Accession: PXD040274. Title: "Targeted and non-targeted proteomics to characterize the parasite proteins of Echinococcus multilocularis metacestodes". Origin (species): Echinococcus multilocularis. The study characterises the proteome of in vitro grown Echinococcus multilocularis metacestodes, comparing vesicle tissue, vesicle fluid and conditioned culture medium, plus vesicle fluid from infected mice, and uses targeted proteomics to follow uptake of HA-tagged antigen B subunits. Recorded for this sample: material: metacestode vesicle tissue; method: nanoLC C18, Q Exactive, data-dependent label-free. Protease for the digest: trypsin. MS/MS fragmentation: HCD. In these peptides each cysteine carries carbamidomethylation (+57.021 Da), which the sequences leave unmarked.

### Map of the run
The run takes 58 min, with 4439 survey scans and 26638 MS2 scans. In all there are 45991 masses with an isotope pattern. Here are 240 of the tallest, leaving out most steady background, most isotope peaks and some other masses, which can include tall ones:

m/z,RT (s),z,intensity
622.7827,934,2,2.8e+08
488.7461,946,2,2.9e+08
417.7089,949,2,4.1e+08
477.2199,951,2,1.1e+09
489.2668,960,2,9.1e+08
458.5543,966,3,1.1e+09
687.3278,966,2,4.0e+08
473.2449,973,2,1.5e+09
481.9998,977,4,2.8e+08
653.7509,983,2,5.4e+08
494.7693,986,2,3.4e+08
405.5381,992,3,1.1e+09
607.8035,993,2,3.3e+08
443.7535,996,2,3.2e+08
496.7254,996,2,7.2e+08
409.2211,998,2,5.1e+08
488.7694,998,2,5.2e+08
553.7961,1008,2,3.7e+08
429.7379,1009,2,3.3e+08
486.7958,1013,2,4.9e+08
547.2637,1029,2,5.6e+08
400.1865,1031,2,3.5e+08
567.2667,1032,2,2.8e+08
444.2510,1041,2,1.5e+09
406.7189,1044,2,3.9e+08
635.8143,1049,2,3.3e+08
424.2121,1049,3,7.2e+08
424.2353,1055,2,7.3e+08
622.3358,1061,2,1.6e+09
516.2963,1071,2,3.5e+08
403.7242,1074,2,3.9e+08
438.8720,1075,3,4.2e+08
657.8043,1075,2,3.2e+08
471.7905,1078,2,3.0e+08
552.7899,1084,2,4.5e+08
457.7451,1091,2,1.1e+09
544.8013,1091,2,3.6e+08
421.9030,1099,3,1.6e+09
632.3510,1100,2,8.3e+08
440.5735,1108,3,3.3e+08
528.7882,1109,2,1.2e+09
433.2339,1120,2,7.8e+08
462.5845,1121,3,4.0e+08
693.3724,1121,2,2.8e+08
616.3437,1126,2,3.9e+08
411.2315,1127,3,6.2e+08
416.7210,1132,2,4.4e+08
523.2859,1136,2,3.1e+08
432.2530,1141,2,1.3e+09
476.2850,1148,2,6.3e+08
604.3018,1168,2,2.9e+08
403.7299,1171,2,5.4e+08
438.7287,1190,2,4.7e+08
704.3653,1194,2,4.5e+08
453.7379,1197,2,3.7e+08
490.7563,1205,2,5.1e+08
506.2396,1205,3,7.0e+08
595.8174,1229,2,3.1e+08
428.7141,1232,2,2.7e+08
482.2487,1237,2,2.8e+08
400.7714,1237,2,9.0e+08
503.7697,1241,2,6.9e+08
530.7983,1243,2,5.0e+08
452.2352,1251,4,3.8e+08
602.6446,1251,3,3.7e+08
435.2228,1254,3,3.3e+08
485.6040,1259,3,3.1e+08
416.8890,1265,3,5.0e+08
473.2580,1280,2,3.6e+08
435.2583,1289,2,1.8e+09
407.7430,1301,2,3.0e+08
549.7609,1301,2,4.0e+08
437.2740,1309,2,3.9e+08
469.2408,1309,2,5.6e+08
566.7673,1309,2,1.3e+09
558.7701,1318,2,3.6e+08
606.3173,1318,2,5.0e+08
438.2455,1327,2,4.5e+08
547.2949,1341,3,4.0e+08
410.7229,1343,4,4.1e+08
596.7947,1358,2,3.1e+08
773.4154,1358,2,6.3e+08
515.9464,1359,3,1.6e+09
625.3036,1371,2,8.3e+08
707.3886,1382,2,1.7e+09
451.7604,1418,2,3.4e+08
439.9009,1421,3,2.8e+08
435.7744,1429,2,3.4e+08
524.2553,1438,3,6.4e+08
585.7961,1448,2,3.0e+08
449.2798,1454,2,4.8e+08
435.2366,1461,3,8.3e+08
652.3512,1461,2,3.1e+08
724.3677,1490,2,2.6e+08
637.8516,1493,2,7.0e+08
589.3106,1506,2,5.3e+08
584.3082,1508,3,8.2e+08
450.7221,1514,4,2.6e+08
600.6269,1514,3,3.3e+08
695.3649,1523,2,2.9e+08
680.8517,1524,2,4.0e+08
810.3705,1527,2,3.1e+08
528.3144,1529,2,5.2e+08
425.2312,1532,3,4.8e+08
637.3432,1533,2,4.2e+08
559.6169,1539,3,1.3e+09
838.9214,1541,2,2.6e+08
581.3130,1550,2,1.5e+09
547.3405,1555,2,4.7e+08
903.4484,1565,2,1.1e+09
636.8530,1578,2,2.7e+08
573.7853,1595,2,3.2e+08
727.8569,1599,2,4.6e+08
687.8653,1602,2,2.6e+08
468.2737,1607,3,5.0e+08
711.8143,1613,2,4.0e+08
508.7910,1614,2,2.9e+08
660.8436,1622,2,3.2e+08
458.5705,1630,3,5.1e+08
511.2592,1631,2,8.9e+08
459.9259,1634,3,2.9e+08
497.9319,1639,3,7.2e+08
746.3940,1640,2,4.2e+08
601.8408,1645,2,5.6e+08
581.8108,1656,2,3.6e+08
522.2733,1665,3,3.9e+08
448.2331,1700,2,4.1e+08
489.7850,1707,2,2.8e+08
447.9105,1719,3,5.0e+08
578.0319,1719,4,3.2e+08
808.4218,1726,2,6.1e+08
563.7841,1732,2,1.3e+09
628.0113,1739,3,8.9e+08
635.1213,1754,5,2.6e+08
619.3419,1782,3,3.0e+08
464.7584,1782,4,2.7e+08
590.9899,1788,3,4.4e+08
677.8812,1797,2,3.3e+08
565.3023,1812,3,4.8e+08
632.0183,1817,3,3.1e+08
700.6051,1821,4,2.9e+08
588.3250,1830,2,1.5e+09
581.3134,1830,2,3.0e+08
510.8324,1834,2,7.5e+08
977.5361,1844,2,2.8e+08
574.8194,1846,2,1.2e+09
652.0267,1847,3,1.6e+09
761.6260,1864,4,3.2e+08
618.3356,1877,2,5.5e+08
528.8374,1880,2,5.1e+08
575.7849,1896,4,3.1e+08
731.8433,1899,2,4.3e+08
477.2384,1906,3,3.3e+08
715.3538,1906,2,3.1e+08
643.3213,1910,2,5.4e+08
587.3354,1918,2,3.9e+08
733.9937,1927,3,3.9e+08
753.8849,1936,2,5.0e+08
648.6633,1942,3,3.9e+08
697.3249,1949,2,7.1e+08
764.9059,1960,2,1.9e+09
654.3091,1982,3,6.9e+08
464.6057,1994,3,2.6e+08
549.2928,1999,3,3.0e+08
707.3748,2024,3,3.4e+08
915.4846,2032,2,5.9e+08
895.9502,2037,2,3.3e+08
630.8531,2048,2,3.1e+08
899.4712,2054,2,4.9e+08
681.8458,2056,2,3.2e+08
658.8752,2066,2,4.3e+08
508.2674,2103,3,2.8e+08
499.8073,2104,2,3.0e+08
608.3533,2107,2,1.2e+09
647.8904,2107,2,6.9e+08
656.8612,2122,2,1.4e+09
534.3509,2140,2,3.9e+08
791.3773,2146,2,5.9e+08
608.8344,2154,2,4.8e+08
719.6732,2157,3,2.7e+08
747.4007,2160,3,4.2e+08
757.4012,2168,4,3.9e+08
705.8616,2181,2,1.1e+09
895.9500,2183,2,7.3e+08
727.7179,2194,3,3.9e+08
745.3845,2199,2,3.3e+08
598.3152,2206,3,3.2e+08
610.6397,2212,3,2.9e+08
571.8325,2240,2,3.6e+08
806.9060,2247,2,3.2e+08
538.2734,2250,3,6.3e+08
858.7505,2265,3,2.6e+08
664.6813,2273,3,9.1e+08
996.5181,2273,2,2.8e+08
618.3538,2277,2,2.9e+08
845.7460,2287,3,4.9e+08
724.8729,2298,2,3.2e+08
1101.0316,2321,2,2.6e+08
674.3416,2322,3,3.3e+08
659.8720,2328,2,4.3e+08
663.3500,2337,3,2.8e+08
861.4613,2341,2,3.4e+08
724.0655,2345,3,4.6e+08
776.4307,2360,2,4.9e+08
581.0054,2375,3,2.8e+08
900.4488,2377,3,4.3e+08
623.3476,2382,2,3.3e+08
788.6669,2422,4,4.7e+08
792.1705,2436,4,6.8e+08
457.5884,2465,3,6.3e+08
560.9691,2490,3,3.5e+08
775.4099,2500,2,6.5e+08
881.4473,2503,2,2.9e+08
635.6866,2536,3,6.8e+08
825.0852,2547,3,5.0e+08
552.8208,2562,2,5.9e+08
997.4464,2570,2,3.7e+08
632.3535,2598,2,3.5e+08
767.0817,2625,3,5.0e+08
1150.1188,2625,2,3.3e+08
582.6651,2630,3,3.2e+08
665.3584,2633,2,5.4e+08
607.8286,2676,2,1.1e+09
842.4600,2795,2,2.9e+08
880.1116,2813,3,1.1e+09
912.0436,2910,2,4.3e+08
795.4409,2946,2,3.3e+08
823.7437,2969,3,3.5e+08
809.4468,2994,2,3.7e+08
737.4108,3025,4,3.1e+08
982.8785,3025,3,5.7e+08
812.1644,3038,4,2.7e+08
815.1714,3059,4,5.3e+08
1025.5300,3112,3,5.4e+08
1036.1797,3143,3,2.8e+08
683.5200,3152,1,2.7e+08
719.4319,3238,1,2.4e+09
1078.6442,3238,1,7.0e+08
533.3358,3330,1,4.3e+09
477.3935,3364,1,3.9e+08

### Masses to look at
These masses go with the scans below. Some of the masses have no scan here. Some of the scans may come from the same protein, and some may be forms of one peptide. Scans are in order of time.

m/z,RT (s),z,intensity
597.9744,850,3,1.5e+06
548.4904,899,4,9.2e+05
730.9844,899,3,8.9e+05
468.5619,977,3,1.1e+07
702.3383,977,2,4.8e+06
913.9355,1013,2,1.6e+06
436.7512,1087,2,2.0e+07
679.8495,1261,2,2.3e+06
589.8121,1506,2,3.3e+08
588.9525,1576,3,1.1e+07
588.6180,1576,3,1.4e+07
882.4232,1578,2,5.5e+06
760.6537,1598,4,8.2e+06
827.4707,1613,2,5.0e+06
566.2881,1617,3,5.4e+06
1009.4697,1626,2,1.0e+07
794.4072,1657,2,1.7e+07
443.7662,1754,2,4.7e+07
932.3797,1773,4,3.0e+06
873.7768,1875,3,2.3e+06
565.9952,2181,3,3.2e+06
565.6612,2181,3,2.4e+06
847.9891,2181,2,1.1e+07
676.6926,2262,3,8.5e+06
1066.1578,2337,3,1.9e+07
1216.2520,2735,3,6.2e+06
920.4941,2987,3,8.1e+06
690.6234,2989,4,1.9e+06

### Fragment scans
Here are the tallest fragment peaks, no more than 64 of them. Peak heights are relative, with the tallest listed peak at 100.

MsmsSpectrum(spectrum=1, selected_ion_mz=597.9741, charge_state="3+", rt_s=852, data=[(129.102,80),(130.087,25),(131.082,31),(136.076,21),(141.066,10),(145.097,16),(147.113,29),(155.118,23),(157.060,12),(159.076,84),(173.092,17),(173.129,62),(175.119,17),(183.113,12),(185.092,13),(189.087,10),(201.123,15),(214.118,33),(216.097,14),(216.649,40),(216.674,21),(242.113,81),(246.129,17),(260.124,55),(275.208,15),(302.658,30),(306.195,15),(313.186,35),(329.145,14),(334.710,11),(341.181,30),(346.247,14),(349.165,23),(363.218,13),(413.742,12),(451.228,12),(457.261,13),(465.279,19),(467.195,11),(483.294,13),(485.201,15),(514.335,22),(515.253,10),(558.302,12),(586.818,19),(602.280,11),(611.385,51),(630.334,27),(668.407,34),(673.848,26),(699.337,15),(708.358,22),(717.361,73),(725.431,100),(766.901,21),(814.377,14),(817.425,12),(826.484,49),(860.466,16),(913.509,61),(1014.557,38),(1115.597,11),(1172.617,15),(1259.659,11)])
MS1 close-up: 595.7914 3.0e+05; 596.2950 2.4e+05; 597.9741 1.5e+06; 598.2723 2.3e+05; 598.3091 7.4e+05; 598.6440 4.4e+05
Candidate: TGTVSSSGTTSTGGPPAAKK
How sure: 0.99
Fragment assignments:
| m/z | ion |
|---|---|
| 147.11 | y1 |
| 275.21 | y2 |
| 346.25 | y3 |
| 514.34 | y5 |
| 611.39 | y6 |
| 306.20 | y6++ |
| 668.41 | y7 |
| 334.71 | y7++ |
| 725.43 | y8 |
| 363.22 | y8++ |
| 826.48 | y9 |
| 413.74 | y9++ |
| 913.51 | y10 |
| 457.26 | y10++ |
| 1014.56 | y11 |
| 1115.60 | y12 |
| 558.30 | y12++ |
| 1172.62 | y13 |
| 586.82 | y13++ |
| 1259.66 | y14 |
| 630.33 | y14++ |
| 673.85 | y15++ |
| 717.36 | y16++ |
| 766.90 | y17++ |
| 817.43 | y18++ |
| 159.08 | b2 |
| 260.12 | b3 |
| 129.10 | y1-H2O |
| 130.09 | y1-NH3 |
| 708.36 | y16-H2O++ |
| 141.07 | b2-H2O |
| 242.11 | b3-H2O |
| 341.18 | b4-H2O |
| 515.25 | b6-H2O |
| 602.28 | b7-H2O |
| 131.08 | a2 |
| 173.13 | internal TV-CO |
| 183.11 | internal TV-H2O |
| 189.09 | internal TS |
| 201.12 | internal TV |
| 216.10 | internal TGG |
| 465.28 | internal PPAAK |

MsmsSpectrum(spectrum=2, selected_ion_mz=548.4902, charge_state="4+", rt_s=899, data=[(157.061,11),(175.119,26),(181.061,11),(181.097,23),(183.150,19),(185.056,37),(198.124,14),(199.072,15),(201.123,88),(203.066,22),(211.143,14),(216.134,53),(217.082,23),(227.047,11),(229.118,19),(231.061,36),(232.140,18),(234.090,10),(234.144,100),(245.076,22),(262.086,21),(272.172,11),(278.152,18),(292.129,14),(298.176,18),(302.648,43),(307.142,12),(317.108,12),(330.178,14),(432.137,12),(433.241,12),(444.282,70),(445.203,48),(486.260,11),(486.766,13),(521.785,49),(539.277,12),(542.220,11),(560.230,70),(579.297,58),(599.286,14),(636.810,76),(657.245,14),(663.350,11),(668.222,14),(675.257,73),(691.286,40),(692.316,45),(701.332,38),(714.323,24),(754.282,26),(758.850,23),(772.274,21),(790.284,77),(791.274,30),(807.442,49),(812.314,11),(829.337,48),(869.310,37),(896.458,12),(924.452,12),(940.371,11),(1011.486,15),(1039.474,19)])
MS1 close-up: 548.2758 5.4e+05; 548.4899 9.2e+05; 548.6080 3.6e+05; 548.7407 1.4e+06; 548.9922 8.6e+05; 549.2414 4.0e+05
Candidate: KSGGDDDDEDDANREQPLSK
How sure: 0.99
Fragment assignments:
| m/z | ion |
|---|---|
| 234.14 | y2 |
| 444.28 | y4 |
| 521.79 | y9++ |
| 579.30 | y10++ |
| 636.81 | y11++ |
| 701.33 | y12++ |
| 758.85 | y13++ |
| 216.13 | b2 |
| 330.18 | b4 |
| 445.20 | b5 |
| 560.23 | b6 |
| 675.26 | b7 |
| 790.28 | b8 |
| 198.12 | b2-H2O |
| 542.22 | b6-H2O |
| 657.25 | b7-H2O |
| 772.27 | b8-H2O |
| 183.15 | internal PL-CO |
| 201.12 | internal LS |
| 203.07 | internal DD-CO |
| 211.14 | internal PL |
| 217.08 | internal DE-CO |
| 231.06 | internal DD |
| 245.08 | internal DE |
| 298.18 | internal PLS |
| 317.11 | internal SGGD |

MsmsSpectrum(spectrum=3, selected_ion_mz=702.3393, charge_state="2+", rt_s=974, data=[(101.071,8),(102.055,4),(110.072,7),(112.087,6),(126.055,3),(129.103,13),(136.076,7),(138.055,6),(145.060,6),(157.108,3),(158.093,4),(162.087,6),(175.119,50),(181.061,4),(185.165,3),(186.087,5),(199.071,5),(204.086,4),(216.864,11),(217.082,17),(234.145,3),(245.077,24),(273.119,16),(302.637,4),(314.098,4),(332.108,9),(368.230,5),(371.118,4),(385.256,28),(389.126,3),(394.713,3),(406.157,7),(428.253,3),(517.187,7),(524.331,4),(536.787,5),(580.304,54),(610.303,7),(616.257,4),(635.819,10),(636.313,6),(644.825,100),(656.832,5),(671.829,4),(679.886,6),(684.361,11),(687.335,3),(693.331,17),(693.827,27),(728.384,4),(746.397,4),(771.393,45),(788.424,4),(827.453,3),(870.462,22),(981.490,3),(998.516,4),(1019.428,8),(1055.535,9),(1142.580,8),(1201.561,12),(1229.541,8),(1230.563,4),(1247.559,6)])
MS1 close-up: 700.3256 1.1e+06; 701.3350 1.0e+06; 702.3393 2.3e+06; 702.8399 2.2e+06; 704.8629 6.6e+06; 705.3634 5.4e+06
Candidate: DESGQVSCRPIR
How sure: 0.99
Fragment assignments:
| m/z | ion |
|---|---|
| 175.12 | y1 |
| 385.26 | y3 |
| 788.42 | y6 |
| 394.71 | y6++ |
| 536.79 | y9++ |
| 580.30 | y10++ |
| 644.83 | y11++ |
| 245.08 | b2 |
| 332.11 | b3 |
| 389.13 | b4 |
| 517.19 | b5 |
| 616.26 | b6 |
| 1019.43 | b9 |
| 157.11 | y1-H2O |
| 158.09 | y1-NH3 |
| 368.23 | y3-NH3 |
| 524.33 | y4-NH3 |
| 684.36 | y5-NH3 |
| 771.39 | y6-NH3 |
| 870.46 | y7-NH3 |
| 998.52 | y8-NH3 |
| 1055.54 | y9-NH3 |
| 1142.58 | y10-NH3 |
| 635.82 | y11-H2O++ |
| 636.31 | y11-NH3++ |
| 314.10 | b3-H2O |
| 371.12 | b4-H2O |
| 217.08 | a2 |
| 693.33 | precursor-H2O++ |
| 693.83 | precursor-NH3++ |
| 145.06 | internal SG |
| 186.09 | internal GQ |
| 273.12 | internal SGQ |
| 101.07 | immonium Q |
| 102.06 | immonium E |
| 112.09 | immonium R-NH3 |

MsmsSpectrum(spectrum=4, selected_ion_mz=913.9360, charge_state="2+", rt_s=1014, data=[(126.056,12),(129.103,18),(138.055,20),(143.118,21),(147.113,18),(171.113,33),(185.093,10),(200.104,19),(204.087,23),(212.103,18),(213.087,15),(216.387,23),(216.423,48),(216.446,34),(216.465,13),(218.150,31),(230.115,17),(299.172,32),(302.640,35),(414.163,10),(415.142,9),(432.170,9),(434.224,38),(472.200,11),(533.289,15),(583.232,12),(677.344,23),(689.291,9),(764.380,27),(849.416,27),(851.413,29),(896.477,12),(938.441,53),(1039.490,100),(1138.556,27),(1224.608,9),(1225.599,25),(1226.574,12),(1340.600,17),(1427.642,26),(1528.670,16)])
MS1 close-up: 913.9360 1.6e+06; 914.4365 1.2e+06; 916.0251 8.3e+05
Candidate: VAQTSDSVTSSSGSVSEAK
How sure: 0.99
Fragment assignments:
| m/z | ion |
|---|---|
| 147.11 | y1 |
| 218.15 | y2 |
| 434.22 | y4 |
| 533.29 | y5 |
| 677.34 | y7 |
| 764.38 | y8 |
| 851.41 | y9 |
| 938.44 | y10 |
| 1039.49 | y11 |
| 1138.56 | y12 |
| 1225.60 | y13 |
| 1340.60 | y14 |
| 1427.64 | y15 |
| 1528.67 | y16 |
| 171.11 | b2 |
| 299.17 | b3 |
| 129.10 | y1-H2O |
| 143.12 | a2 |
| 200.10 | internal AQ |
| 212.10 | internal QT-H2O |
| 230.12 | internal QT |
| 432.17 | internal QTSD |

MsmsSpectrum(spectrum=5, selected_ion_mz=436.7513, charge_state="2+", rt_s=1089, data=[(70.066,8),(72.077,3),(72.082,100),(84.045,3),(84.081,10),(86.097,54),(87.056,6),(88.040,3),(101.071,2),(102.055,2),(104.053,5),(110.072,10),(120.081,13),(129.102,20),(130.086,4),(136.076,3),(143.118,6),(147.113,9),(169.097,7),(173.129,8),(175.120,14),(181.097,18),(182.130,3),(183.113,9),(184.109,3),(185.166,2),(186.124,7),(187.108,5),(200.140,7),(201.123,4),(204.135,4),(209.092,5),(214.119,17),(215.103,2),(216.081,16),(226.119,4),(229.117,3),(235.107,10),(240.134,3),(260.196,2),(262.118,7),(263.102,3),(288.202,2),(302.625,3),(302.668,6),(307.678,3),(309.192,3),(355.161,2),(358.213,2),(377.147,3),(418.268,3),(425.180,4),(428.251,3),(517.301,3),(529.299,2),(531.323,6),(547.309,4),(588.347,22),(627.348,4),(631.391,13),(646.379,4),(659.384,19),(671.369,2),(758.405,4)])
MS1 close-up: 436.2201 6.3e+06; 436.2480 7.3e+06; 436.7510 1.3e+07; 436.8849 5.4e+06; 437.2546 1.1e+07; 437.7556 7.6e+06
Candidate: GGVAGGSVLR
How sure: 0.99
Fragment assignments:
| m/z | ion |
|---|---|
| 175.12 | y1 |
| 288.20 | y2 |
| 531.32 | y5 |
| 588.35 | y6 |
| 659.38 | y7 |
| 214.12 | b3 |
| 87.06 | a2 |
| 186.12 | a3 |
| 169.10 | internal SV-H2O |
| 187.11 | internal SV |
| 72.08 | immonium V |
| 86.10 | immonium L/I |

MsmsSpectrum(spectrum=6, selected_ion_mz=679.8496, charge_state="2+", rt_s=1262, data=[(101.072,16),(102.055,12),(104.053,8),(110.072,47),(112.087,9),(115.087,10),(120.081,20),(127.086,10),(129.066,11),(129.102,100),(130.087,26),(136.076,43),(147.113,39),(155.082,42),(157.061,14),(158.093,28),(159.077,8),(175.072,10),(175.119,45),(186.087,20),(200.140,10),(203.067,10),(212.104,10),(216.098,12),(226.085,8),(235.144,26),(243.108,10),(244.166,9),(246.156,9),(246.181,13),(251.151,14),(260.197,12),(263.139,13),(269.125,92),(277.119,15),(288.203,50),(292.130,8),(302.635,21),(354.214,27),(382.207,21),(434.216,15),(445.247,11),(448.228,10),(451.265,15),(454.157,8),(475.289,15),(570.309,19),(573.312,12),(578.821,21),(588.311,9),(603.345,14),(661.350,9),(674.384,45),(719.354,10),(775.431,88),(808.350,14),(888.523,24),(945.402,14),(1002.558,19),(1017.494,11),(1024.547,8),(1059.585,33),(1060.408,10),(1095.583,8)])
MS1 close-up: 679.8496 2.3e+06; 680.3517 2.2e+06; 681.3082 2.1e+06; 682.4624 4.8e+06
Candidate: SDPGNLTAQNTLK
How sure: 0.99
Fragment assignments:
| m/z | ion |
|---|---|
| 147.11 | y1 |
| 260.20 | y2 |
| 475.29 | y4 |
| 603.35 | y5 |
| 674.38 | y6 |
| 775.43 | y7 |
| 888.52 | y8 |
| 1002.56 | y9 |
| 1059.59 | y10 |
| 578.82 | y11++ |
| 203.07 | b2 |
| 129.10 | y1-H2O |
| 130.09 | y1-NH3 |
| 570.31 | y11-NH3++ |
| 454.16 | b5-NH3 |
| 175.07 | a2 |
| 269.13 | internal PGN |
| 382.21 | internal PGNL |
| 101.07 | immonium Q |

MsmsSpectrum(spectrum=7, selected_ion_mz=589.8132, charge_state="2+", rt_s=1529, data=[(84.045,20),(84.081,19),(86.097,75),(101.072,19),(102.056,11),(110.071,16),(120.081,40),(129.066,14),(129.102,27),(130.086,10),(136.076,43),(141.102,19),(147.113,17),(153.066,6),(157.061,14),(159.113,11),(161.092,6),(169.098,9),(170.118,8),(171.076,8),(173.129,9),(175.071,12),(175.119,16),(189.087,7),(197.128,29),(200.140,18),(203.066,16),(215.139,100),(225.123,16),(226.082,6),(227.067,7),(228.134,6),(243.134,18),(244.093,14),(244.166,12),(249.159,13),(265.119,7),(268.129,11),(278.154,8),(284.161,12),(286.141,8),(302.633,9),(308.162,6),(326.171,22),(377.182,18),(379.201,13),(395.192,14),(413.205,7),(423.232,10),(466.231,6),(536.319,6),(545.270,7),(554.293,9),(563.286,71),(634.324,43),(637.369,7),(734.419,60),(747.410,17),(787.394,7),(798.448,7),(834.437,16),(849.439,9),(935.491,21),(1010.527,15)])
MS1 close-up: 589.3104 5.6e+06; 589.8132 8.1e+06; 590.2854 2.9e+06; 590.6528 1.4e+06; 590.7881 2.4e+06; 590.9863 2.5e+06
Candidate: EITSLAPSTMK at M+1
How sure: 0.90
Fragment assignments:
| m/z | ion |
|---|---|
| 147.11 | y1 |
| 278.15 | y2 |
| 379.20 | y3 |
| 466.23 | y4 |
| 563.29 | y5 |
| 634.32 | y6 |
| 747.41 | y7 |
| 834.44 | y8 |
| 935.49 | y9 |
| 243.13 | b2 |
| 129.10 | y1-H2O |
| 130.09 | y1-NH3 |
| 545.27 | y5-H2O |
| 225.12 | b2-H2O |
| 326.17 | b3-H2O |
| 413.21 | b4-H2O |
| 102.06 | a1 |
| 215.14 | a2 |
| 141.10 | internal AP-CO |
| 161.09 | internal TS-CO |
| 169.10 | internal AP |
| 171.08 | internal TS-H2O |
| 189.09 | internal TS |
| 268.13 | internal PST-H2O |
| 286.14 | internal PST |
| 84.05 | immonium E-H2O |
| 84.08 | immonium K-NH3 |
| 86.10 | immonium L/I |
Further peaks fit a co-eluting peptide: SDQDPTLTFR (2+, m/z 590.28): y1 175.12, b2 203.07, y3 423.23, y4 536.32, y5 637.37, y6 734.42

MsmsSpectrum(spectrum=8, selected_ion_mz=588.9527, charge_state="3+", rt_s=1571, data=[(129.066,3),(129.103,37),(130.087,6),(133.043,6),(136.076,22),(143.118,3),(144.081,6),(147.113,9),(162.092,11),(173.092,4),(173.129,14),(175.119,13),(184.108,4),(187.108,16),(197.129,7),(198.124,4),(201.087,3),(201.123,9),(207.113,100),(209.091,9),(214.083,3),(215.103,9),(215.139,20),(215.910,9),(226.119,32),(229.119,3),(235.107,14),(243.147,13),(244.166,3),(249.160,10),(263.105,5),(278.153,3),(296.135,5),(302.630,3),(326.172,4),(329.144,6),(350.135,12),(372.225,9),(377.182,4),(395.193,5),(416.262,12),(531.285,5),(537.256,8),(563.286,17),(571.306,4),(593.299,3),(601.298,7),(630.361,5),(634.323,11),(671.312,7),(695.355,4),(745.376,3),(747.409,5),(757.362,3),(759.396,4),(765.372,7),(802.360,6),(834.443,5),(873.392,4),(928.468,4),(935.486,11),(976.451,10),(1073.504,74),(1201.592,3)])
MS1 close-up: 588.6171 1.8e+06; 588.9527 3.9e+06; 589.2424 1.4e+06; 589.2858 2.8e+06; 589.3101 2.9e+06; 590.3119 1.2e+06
Candidate: SFDVNKPGCEVDQLR at M+1
How sure: 0.99
Fragment assignments:
| m/z | ion |
|---|---|
| 175.12 | y1 |
| 416.26 | y3 |
| 531.29 | y4 |
| 630.36 | y5 |
| 759.40 | y6 |
| 976.45 | y8 |
| 1073.50 | y9 |
| 537.26 | y9++ |
| 1201.59 | y10 |
| 601.30 | y10++ |
| 765.37 | y13++ |
| 235.11 | b2 |
| 350.14 | b3 |
| 207.11 | a2 |
| 187.11 | internal DV-CO |
| 201.12 | internal EV-CO |
| 215.10 | internal DV |
| 229.12 | internal EV |
| 243.15 | internal NK |
| 329.14 | internal DVN |
| 133.04 | immonium C(cam) |

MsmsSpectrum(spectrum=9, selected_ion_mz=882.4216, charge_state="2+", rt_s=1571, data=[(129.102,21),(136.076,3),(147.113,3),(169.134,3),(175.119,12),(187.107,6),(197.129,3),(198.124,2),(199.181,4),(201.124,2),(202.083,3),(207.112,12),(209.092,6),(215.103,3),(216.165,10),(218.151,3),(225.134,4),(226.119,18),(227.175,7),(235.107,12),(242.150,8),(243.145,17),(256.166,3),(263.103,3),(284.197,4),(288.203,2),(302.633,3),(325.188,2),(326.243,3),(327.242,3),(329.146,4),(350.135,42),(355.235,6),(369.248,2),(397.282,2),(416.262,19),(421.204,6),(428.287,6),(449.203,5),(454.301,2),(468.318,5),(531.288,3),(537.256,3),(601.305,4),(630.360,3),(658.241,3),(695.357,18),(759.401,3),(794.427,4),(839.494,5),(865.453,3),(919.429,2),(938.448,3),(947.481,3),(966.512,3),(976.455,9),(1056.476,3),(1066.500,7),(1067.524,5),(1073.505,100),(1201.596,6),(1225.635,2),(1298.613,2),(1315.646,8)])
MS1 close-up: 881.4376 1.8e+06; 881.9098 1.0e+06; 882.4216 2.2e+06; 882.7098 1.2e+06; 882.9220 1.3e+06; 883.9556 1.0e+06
Candidate: SFDVNKPGCEVDQLR
How sure: 0.99
Fragment assignments:
| m/z | ion |
|---|---|
| 175.12 | y1 |
| 288.20 | y2 |
| 416.26 | y3 |
| 531.29 | y4 |
| 630.36 | y5 |
| 759.40 | y6 |
| 919.43 | y7 |
| 976.46 | y8 |
| 1073.51 | y9 |
| 537.26 | y9++ |
| 1201.60 | y10 |
| 601.31 | y10++ |
| 1315.65 | y11 |
| 235.11 | b2 |
| 350.14 | b3 |
| 449.20 | b4 |
| 1056.48 | y9-NH3 |
| 1298.61 | y11-NH3 |
| 207.11 | a2 |
| 187.11 | internal DV-CO |
| 215.10 | internal DV |
| 242.15 | internal QL |
| 243.15 | internal NK |
| 263.10 | internal FD |
| 329.15 | internal DVN |

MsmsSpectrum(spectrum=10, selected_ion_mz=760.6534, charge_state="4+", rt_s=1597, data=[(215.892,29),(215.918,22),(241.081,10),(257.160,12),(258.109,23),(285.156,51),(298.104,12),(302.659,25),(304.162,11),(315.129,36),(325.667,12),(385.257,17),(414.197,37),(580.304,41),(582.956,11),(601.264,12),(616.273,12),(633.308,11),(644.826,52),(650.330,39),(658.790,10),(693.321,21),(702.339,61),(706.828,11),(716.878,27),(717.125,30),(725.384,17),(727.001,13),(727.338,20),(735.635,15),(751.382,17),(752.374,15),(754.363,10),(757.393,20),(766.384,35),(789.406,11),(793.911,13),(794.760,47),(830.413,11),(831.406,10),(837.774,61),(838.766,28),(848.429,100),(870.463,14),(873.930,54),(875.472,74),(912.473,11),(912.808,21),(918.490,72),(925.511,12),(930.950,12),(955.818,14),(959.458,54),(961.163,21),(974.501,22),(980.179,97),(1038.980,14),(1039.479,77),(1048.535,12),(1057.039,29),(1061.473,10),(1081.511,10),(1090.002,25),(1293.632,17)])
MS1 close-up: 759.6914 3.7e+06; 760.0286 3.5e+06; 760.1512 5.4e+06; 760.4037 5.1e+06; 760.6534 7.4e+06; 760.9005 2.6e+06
Candidate: VGQEIEIRPGLVSQKDESGQVSCRPIR at M+2
How sure: 0.99
Fragment assignments:
| m/z | ion |
|---|---|
| 385.26 | y3 |
| 580.30 | y10++ |
| 644.83 | y11++ |
| 702.34 | y12++ |
| 766.38 | y13++ |
| 830.41 | y14++ |
| 873.93 | y15++ |
| 582.96 | y15+++ |
| 1057.04 | y19++ |
| 794.76 | y21+++ |
| 837.77 | y22+++ |
| 918.49 | y24+++ |
| 961.16 | y25+++ |
| 980.18 | y26+++ |
| 285.16 | b3 |
| 414.20 | b4 |
| 925.51 | b8 |
| 875.47 | b16++ |
| 870.46 | y7-NH3 |
| 1048.54 | y19-NH3++ |
| 752.37 | b7-NH3 |
| 974.50 | b18-H2O++ |
| 257.16 | a3 |
| 258.11 | internal QE |
| 315.13 | internal GQE |

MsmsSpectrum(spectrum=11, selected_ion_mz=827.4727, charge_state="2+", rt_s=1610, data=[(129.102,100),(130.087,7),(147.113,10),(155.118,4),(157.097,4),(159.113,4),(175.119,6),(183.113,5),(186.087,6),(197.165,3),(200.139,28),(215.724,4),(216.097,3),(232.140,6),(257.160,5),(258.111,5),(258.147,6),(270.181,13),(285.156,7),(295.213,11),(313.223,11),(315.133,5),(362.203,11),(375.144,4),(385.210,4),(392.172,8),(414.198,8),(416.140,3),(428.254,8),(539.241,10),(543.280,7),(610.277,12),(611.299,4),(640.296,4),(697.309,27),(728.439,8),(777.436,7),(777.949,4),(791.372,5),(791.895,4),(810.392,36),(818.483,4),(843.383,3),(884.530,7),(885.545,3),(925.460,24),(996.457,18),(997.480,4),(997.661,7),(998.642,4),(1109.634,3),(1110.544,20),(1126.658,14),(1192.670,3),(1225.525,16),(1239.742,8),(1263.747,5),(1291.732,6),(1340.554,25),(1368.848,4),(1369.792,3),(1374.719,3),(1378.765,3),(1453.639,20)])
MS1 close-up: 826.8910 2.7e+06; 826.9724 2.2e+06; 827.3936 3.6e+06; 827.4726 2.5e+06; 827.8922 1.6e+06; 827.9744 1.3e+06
Candidate: VGQEIEIRPGLVSQK at M+1
How sure: 0.99
Fragment assignments:
| m/z | ion |
|---|---|
| 147.11 | y1 |
| 362.20 | y3 |
| 884.53 | y8 |
| 1126.66 | y10 |
| 1239.74 | y11 |
| 777.44 | y14++ |
| 157.10 | b2 |
| 285.16 | b3 |
| 414.20 | b4 |
| 1192.67 | b11 |
| 1291.73 | b12 |
| 1378.77 | b13 |
| 130.09 | y1-NH3 |
| 258.15 | y2-NH3 |
| 1109.63 | y10-NH3 |
| 129.10 | a2 |
| 257.16 | a3 |
| 1263.75 | a12 |
| 270.18 | internal GLV |

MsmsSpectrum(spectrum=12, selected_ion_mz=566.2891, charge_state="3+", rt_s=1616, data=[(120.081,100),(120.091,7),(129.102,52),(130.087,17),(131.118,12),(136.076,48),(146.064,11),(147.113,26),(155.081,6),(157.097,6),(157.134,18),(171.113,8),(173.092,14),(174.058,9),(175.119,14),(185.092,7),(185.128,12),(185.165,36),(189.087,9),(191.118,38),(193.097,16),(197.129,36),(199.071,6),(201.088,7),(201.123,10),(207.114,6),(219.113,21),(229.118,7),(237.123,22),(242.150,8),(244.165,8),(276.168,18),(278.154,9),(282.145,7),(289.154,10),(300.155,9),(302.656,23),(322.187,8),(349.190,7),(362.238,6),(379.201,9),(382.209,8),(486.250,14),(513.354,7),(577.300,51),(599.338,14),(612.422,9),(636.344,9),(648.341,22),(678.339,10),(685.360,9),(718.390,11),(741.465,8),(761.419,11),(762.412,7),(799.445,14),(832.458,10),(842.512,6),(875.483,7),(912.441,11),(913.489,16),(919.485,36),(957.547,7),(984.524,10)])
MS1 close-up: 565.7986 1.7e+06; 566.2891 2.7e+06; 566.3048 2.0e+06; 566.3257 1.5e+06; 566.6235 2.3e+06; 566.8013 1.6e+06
Candidate: unassigned
Part of the spectrum fits: FANSLLHAMK (2+, m/z 566.30): y1 147.11, b2 219.11, y2 278.15, y3 349.19, y4 486.25, y7 799.45, y8 913.49, y9 984.52

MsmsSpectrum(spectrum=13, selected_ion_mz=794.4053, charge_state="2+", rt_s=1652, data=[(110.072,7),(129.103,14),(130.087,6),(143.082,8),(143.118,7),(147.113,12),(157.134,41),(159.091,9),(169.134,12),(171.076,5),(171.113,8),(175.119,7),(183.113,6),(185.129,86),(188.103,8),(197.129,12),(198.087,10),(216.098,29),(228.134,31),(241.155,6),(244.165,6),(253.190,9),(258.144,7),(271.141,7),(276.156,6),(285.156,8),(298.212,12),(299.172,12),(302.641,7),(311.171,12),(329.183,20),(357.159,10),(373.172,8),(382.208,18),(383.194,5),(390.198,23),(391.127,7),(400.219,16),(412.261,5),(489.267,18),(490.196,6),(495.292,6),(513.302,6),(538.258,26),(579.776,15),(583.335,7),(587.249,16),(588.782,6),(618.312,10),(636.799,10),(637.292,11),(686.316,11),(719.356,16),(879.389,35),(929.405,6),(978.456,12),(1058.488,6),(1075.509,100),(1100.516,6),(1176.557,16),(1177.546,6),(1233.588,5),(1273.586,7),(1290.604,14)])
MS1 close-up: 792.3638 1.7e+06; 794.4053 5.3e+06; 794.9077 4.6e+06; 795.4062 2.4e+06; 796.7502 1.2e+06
Candidate: IALNTPVCTEVNEK
How sure: 0.99
Fragment assignments:
| m/z | ion |
|---|---|
| 147.11 | y1 |
| 276.16 | y2 |
| 390.20 | y3 |
| 489.27 | y4 |
| 618.31 | y5 |
| 719.36 | y6 |
| 879.39 | y7 |
| 978.46 | y8 |
| 1075.51 | y9 |
| 538.26 | y9++ |
| 1176.56 | y10 |
| 588.78 | y10++ |
| 1290.60 | y11 |
| 185.13 | b2 |
| 298.21 | b3 |
| 513.30 | b5 |
| 129.10 | y1-H2O |
| 130.09 | y1-NH3 |
| 258.14 | y2-H2O |
| 373.17 | y3-NH3 |
| 1058.49 | y9-NH3 |
| 579.78 | y10-H2O++ |
| 636.80 | y11-H2O++ |
| 637.29 | y11-NH3++ |
| 495.29 | b5-H2O |
| 157.13 | a2 |
| 169.13 | internal PV-CO |
| 188.10 | internal NT-CO |
| 197.13 | internal PV |
| 198.09 | internal NT-H2O |
| 216.10 | internal NT |
| 228.13 | internal LN |
| 299.17 | internal ALN |
| 311.17 | internal LNT-H2O |
| 329.18 | internal LNT |
| 357.16 | internal PVC |
| 391.13 | internal CTE |
| 400.22 | internal ALNT |
| 490.20 | internal VCTE |
| 587.25 | internal PVCTE |
| 686.32 | internal PVCTEV |

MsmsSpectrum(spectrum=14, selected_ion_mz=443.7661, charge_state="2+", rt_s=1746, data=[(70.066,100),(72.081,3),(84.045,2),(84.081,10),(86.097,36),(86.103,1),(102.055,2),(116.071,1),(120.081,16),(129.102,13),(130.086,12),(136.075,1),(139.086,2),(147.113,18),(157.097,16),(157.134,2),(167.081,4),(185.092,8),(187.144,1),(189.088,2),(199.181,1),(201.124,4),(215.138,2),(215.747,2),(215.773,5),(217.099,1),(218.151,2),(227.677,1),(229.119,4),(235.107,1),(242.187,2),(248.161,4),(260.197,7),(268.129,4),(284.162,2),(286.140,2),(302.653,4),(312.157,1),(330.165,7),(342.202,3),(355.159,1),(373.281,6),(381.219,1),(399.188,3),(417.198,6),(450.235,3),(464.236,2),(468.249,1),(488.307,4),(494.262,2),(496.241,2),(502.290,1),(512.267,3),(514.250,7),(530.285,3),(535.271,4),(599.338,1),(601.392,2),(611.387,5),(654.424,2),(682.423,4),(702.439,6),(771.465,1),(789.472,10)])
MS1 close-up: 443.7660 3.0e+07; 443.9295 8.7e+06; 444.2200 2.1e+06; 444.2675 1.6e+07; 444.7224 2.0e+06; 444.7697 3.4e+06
Candidate: VAEVDLLK
How sure: 0.30
Alternatives: TSEVILPK 0.25
Different peptides fit this precursor.
Fragment assignments (first sequence):
| m/z | ion |
|---|---|
| 147.11 | y1 |
| 260.20 | y2 |
| 373.28 | y3 |
| 488.31 | y4 |
| 514.25 | b5 |
| 129.10 | y1-H2O |
| 130.09 | y1-NH3 |
| 242.19 | y2-H2O |
| 496.24 | b5-H2O |
| 342.20 | internal DLL |
| 72.08 | immonium V |
| 84.05 | immonium E-H2O |
| 84.08 | immonium K-NH3 |
| 86.10 | immonium L/I |
| 102.06 | immonium E |

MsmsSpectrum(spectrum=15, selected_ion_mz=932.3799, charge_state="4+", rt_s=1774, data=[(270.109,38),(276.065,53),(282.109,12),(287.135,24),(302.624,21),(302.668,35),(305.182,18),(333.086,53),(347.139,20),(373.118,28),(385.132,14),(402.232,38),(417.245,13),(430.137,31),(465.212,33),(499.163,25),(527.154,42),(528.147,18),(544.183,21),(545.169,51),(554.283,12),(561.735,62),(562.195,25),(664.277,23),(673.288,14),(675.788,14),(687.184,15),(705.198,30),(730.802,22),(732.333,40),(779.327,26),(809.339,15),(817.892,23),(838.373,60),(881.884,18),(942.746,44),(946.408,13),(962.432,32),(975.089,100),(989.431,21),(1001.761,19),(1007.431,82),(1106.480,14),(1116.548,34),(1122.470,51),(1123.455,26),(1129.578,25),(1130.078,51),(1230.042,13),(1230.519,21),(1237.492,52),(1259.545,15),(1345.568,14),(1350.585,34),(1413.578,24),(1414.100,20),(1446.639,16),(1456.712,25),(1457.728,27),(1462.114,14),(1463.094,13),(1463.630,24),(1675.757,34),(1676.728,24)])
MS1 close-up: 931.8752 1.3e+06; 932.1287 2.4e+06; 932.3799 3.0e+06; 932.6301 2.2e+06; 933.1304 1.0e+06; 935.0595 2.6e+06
Candidate: CDGPDCPPPGCYHSFGSASPDIIDCPREDCTGK at M+2
How sure: 0.99
Fragment assignments:
| m/z | ion |
|---|---|
| 305.18 | y3 |
| 465.21 | y4 |
| 962.43 | y8 |
| 1122.47 | y9 |
| 561.74 | y9++ |
| 1237.49 | y10 |
| 1350.59 | y11 |
| 675.79 | y11++ |
| 732.33 | y12++ |
| 1675.76 | y14 |
| 838.37 | y14++ |
| 881.88 | y15++ |
| 989.43 | y18++ |
| 1106.48 | y20++ |
| 1413.58 | y25++ |
| 942.75 | y25+++ |
| 1462.11 | y26++ |
| 975.09 | y26+++ |
| 1007.43 | y27+++ |
| 276.07 | b2 |
| 333.09 | b3 |
| 430.14 | b4 |
| 545.17 | b5 |
| 705.20 | b6 |
| 282.11 | y5-NH3++ |
| 1446.64 | y12-NH3 |
| 527.15 | b5-H2O |
| 687.18 | b6-H2O |
| 270.11 | internal DGP |
| 373.12 | internal PDC |
| 385.13 | internal DGPD |
| 554.28 | internal PDIID |
| 664.28 | internal PDCPPP |

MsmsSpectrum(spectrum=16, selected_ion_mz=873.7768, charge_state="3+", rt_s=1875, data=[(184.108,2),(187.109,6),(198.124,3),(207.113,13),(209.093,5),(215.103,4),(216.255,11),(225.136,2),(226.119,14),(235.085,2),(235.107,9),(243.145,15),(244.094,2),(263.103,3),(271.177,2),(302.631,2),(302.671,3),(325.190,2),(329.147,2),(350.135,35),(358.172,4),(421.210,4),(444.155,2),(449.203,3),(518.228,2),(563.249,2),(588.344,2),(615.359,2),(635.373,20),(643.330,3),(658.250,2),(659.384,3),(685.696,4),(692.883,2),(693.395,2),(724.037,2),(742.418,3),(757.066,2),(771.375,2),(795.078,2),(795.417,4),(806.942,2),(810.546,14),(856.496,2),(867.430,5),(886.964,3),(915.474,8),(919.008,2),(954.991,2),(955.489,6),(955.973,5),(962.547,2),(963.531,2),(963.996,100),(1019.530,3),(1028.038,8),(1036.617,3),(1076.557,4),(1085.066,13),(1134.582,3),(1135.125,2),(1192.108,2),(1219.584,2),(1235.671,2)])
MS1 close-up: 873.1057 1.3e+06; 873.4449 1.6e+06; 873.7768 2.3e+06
Candidate: SFDVNKPGCEVDQLRGGVAGGSVLR at M+2
How sure: 0.99
Fragment assignments:
| m/z | ion |
|---|---|
| 588.34 | y6 |
| 659.38 | y7 |
| 635.37 | y13++ |
| 692.88 | y14++ |
| 742.42 | y15++ |
| 806.94 | y16++ |
| 886.96 | y17++ |
| 915.47 | y18++ |
| 964.00 | y19++ |
| 1028.04 | y20++ |
| 1085.07 | y21++ |
| 1134.58 | y22++ |
| 1192.11 | y23++ |
| 795.08 | y23+++ |
| 235.11 | b2 |
| 350.14 | b3 |
| 449.20 | b4 |
| 563.25 | b5 |
| 271.18 | y2-NH3 |
| 954.99 | y19-H2O++ |
| 955.49 | y19-NH3++ |
| 1019.53 | y20-NH3++ |
| 1076.56 | y21-NH3++ |
| 771.38 | b7-NH3 |
| 207.11 | a2 |
| 421.21 | a4 |
| 867.43 | precursor-NH3+++ |
| 187.11 | internal SV |
| 215.10 | internal DV |
| 243.15 | internal NK |
| 244.09 | internal DQ |
| 263.10 | internal FD |
| 329.15 | internal DVN |
| 444.16 | internal PGCE |
| 658.25 | internal PGCEVD |
| 795.42 | y23+++ M+1 |

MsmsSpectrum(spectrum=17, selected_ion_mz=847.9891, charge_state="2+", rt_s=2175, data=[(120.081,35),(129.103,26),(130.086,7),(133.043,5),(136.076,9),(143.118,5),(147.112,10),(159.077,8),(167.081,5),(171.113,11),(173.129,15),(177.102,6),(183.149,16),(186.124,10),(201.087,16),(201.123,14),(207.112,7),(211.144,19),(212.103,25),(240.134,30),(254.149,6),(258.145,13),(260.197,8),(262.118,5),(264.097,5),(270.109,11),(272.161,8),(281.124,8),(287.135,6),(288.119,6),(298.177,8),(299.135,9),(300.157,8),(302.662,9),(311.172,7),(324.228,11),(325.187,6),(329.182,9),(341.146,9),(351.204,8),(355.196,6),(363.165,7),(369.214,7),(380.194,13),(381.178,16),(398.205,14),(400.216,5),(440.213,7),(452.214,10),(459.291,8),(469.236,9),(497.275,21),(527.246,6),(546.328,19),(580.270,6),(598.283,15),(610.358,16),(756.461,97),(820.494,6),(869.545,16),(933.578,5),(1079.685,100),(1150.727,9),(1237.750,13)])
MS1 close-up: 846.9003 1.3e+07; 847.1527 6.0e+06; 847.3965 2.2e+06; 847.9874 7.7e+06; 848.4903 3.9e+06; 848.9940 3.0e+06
Candidate: GTVAESAPIIPISAQLK
How sure: 0.99
Fragment assignments:
| m/z | ion |
|---|---|
| 147.11 | y1 |
| 260.20 | y2 |
| 459.29 | y4 |
| 546.33 | y5 |
| 756.46 | y7 |
| 869.55 | y8 |
| 1079.69 | y10 |
| 1150.73 | y11 |
| 1237.75 | y12 |
| 159.08 | b2 |
| 258.15 | b3 |
| 329.18 | b4 |
| 129.10 | y1-H2O |
| 130.09 | y1-NH3 |
| 240.13 | b3-H2O |
| 311.17 | b4-H2O |
| 440.21 | b5-H2O |
| 527.25 | b6-H2O |
| 598.28 | b7-H2O |
| 143.12 | internal VA-CO |
| 171.11 | internal VA |
| 173.13 | internal TV-CO |
| 183.15 | internal PI-CO |
| 201.09 | internal AE |
| 201.12 | internal TV |
| 211.14 | internal PI |
| 254.15 | internal TVA-H2O |
| 270.11 | internal AES-H2O |
| 272.16 | internal TVA |
| 287.14 | internal SAQ |
| 288.12 | internal AES |
| 298.18 | internal PIS |
| 300.16 | internal VAE |
| 324.23 | internal PII |
| 369.21 | internal SAPI |
| 400.22 | internal ISAQ |
| 497.28 | internal PISAQ |
| 610.36 | internal PISAQL |

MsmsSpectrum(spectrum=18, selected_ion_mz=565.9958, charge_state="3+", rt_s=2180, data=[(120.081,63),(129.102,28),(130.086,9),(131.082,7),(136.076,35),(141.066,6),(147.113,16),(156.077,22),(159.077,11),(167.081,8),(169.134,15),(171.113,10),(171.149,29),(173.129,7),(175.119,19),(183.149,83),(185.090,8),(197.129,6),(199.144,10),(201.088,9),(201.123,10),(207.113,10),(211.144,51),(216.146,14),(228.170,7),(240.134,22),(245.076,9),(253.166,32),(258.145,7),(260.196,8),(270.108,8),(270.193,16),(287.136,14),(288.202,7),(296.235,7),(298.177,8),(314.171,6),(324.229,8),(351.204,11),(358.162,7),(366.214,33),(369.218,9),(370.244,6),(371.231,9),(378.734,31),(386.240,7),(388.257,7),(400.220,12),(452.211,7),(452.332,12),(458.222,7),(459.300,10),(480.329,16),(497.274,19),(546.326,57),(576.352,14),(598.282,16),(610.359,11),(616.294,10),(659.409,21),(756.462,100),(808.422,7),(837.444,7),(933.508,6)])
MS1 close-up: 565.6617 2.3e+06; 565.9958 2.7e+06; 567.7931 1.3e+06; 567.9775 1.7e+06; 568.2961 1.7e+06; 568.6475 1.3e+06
Candidate: GTVAESAPIIPISAQLK at M+1
How sure: 0.99
Fragment assignments:
| m/z | ion |
|---|---|
| 147.11 | y1 |
| 260.20 | y2 |
| 388.26 | y3 |
| 546.33 | y5 |
| 659.41 | y6 |
| 756.46 | y7 |
| 378.73 | y7++ |
| 159.08 | b2 |
| 258.15 | b3 |
| 458.22 | b5 |
| 616.29 | b7 |
| 129.10 | y1-H2O |
| 130.09 | y1-NH3 |
| 370.24 | y3-H2O |
| 371.23 | y3-NH3 |
| 141.07 | b2-H2O |
| 240.13 | b3-H2O |
| 598.28 | b7-H2O |
| 808.42 | b9-H2O |
| 131.08 | a2 |
| 287.14 | internal SAQ |
| 298.18 | internal PIS |
| 324.23 | internal PII |
| 400.22 | internal ISAQ |
| 497.27 | internal PISAQ |
| 610.36 | internal PISAQL |

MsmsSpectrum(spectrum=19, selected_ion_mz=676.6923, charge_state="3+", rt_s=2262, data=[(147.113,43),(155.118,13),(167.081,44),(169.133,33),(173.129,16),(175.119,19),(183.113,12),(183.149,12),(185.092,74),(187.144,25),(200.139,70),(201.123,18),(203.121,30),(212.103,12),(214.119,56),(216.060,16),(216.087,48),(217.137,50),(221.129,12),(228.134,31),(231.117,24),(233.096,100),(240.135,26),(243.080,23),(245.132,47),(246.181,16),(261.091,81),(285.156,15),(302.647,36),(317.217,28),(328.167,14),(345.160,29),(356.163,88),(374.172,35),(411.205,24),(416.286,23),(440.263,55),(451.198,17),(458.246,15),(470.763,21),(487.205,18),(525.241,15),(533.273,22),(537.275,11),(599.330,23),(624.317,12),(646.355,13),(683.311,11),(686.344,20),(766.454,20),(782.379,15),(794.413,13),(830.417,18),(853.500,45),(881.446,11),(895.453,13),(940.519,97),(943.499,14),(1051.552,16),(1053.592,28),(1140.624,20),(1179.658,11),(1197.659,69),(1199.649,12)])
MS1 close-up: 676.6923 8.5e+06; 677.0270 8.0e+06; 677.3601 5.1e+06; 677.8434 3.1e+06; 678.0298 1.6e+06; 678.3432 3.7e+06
Candidate: EMLMVNIGSLSSGGHVVAVK
How sure: 0.99
Fragment assignments:
| m/z | ion |
|---|---|
| 147.11 | y1 |
| 246.18 | y2 |
| 317.22 | y3 |
| 416.29 | y4 |
| 766.45 | y8 |
| 853.50 | y9 |
| 940.52 | y10 |
| 470.76 | y10++ |
| 1053.59 | y11 |
| 1140.62 | y12 |
| 1197.66 | y13 |
| 599.33 | y13++ |
| 261.09 | b2 |
| 374.17 | b3 |
| 1179.66 | y13-H2O |
| 243.08 | b2-H2O |
| 356.16 | b3-H2O |
| 487.21 | b4-H2O |
| 233.10 | a2 |
| 173.13 | internal SL-CO |
| 183.11 | internal SL-H2O |
| 200.14 | internal NI-CO |
| 201.12 | internal SL |
| 203.12 | internal MV-CO |
| 214.12 | internal VN |
| 217.14 | internal ML-CO |
| 228.13 | internal NI |
| 231.12 | internal MV |
| 245.13 | internal ML |
| 285.16 | internal NIG |
| 345.16 | internal MVN |

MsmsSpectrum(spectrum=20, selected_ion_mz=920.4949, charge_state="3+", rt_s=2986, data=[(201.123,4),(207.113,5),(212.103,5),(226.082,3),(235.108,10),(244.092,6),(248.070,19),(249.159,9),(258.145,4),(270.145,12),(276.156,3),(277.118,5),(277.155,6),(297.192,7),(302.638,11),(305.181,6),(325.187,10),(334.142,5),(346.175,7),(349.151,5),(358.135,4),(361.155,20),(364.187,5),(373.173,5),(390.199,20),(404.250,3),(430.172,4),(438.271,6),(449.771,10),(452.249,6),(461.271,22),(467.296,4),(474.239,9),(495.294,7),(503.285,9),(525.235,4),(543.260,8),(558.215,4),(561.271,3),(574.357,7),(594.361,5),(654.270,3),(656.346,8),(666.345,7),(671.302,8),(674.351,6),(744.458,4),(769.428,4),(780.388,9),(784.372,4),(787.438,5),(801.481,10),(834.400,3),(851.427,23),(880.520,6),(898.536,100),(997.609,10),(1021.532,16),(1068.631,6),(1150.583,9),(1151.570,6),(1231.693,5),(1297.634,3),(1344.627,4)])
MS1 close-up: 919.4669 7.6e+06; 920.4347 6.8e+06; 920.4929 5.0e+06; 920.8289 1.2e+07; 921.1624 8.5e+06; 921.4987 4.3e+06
Candidate: SCILSLLAEQNDLAYAVPGGLIGVGTK
How sure: 0.99
Fragment assignments:
| m/z | ion |
|---|---|
| 305.18 | y3 |
| 404.25 | y4 |
| 461.27 | y5 |
| 574.36 | y6 |
| 744.46 | y8 |
| 801.48 | y9 |
| 898.54 | y10 |
| 449.77 | y10++ |
| 997.61 | y11 |
| 1068.63 | y12 |
| 1231.69 | y13 |
| 248.07 | b2 |
| 361.16 | b3 |
| 474.24 | b4 |
| 561.27 | b5 |
| 674.35 | b6 |
| 787.44 | b7 |
| 880.52 | y10-H2O |
| 543.26 | b5-H2O |
| 656.35 | b6-H2O |
| 769.43 | b7-H2O |
| 201.12 | internal LS |
| 207.11 | internal AY-CO |
| 212.10 | internal PGG |
| 235.11 | internal AY |
| 258.15 | internal VGT |
| 325.19 | internal AVPG |
| 358.14 | internal QND |
| 438.27 | internal PGGLI |
| 495.29 | internal PGGLIG |

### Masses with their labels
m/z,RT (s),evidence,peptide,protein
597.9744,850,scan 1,TGTVSSSGTTSTGGPPAAKK,Splicing factor 3b subunit 2 (A0A068Y0G3)
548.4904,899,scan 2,KSGGDDDDEDDANREQPLSK,Splicing factor 3b subunit 2 (A0A068Y0G3)
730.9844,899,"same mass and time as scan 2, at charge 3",KSGGDDDDEDDANREQPLSK,Splicing factor 3b subunit 2 (A0A068Y0G3)
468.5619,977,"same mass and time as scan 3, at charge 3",DESGQVSCRPIR,protein-synthesizing GTPase (A0A068XYW2)
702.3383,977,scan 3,DESGQVSCRPIR,protein-synthesizing GTPase (A0A068XYW2)
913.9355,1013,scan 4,VAQTSDSVTSSSGSVSEAK,Splicing factor 3b subunit 2 (A0A068Y0G3)
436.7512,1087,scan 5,GGVAGGSVLR,protein-synthesizing GTPase (A0A068XYW2)
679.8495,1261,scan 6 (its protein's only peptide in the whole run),SDPGNLTAQNTLK,Endoplasmic reticulum junction formation protein lunapark (A0A068YHS4) (rests on one peptide)
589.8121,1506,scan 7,EITSLAPSTMK at M+1,a variant or close relative of Actin cytoplasmic type 5 (A0A087VX00)
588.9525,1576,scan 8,SFDVNKPGCEVDQLR at M+1,protein-synthesizing GTPase (A0A068XYW2)
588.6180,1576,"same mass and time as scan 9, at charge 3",SFDVNKPGCEVDQLR,protein-synthesizing GTPase (A0A068XYW2)
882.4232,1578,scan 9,SFDVNKPGCEVDQLR,protein-synthesizing GTPase (A0A068XYW2)
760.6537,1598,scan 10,VGQEIEIRPGLVSQKDESGQVSCRPIR at M+2,protein-synthesizing GTPase (A0A068XYW2)
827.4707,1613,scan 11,VGQEIEIRPGLVSQK at M+1,protein-synthesizing GTPase (A0A068XYW2)
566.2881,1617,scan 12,unassigned,-
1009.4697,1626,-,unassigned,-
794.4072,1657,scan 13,IALNTPVCTEVNEK,protein-synthesizing GTPase (A0A068XYW2)
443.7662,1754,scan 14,VAEVDLLK (only a guess),"Lamin dm0 (A0A068YB74), if the peptide is right"
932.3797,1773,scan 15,CDGPDCPPPGCYHSFGSASPDIIDCPREDCTGK at M+2,protein-synthesizing GTPase (A0A068XYW2)
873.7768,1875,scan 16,SFDVNKPGCEVDQLRGGVAGGSVLR at M+2,protein-synthesizing GTPase (A0A068XYW2)
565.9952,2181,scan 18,GTVAESAPIIPISAQLK at M+1,protein-synthesizing GTPase (A0A068XYW2)
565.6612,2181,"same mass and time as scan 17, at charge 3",GTVAESAPIIPISAQLK,protein-synthesizing GTPase (A0A068XYW2)
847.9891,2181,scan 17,GTVAESAPIIPISAQLK,protein-synthesizing GTPase (A0A068XYW2)
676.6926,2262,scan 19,EMLMVNIGSLSSGGHVVAVK,protein-synthesizing GTPase (A0A068XYW2)
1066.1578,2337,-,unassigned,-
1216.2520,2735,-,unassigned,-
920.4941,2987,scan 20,SCILSLLAEQNDLAYAVPGGLIGVGTK,protein-synthesizing GTPase (A0A068XYW2)
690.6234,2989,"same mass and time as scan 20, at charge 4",SCILSLLAEQNDLAYAVPGGLIGVGTK,protein-synthesizing GTPase (A0A068XYW2)

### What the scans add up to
- Scans 1, 2 and 4: 3 peptides of Splicing factor 3b subunit 2 (EmuJ_000523600, A0A068Y0G3). These scans cover residues 52-70, 159-178 and 634-653 of its 659 residues.
- Scans 3, 5, 8, 9, 10, 11, 13, 15, 16, 17, 18, 19 and 20: 11 peptides of protein-synthesizing GTPase (EmuJ_000490900, A0A068XYW2). These scans cover residues 83-115, 205-221, 253-277, 282-335, 395-414 and 420-433 of its 462 residues.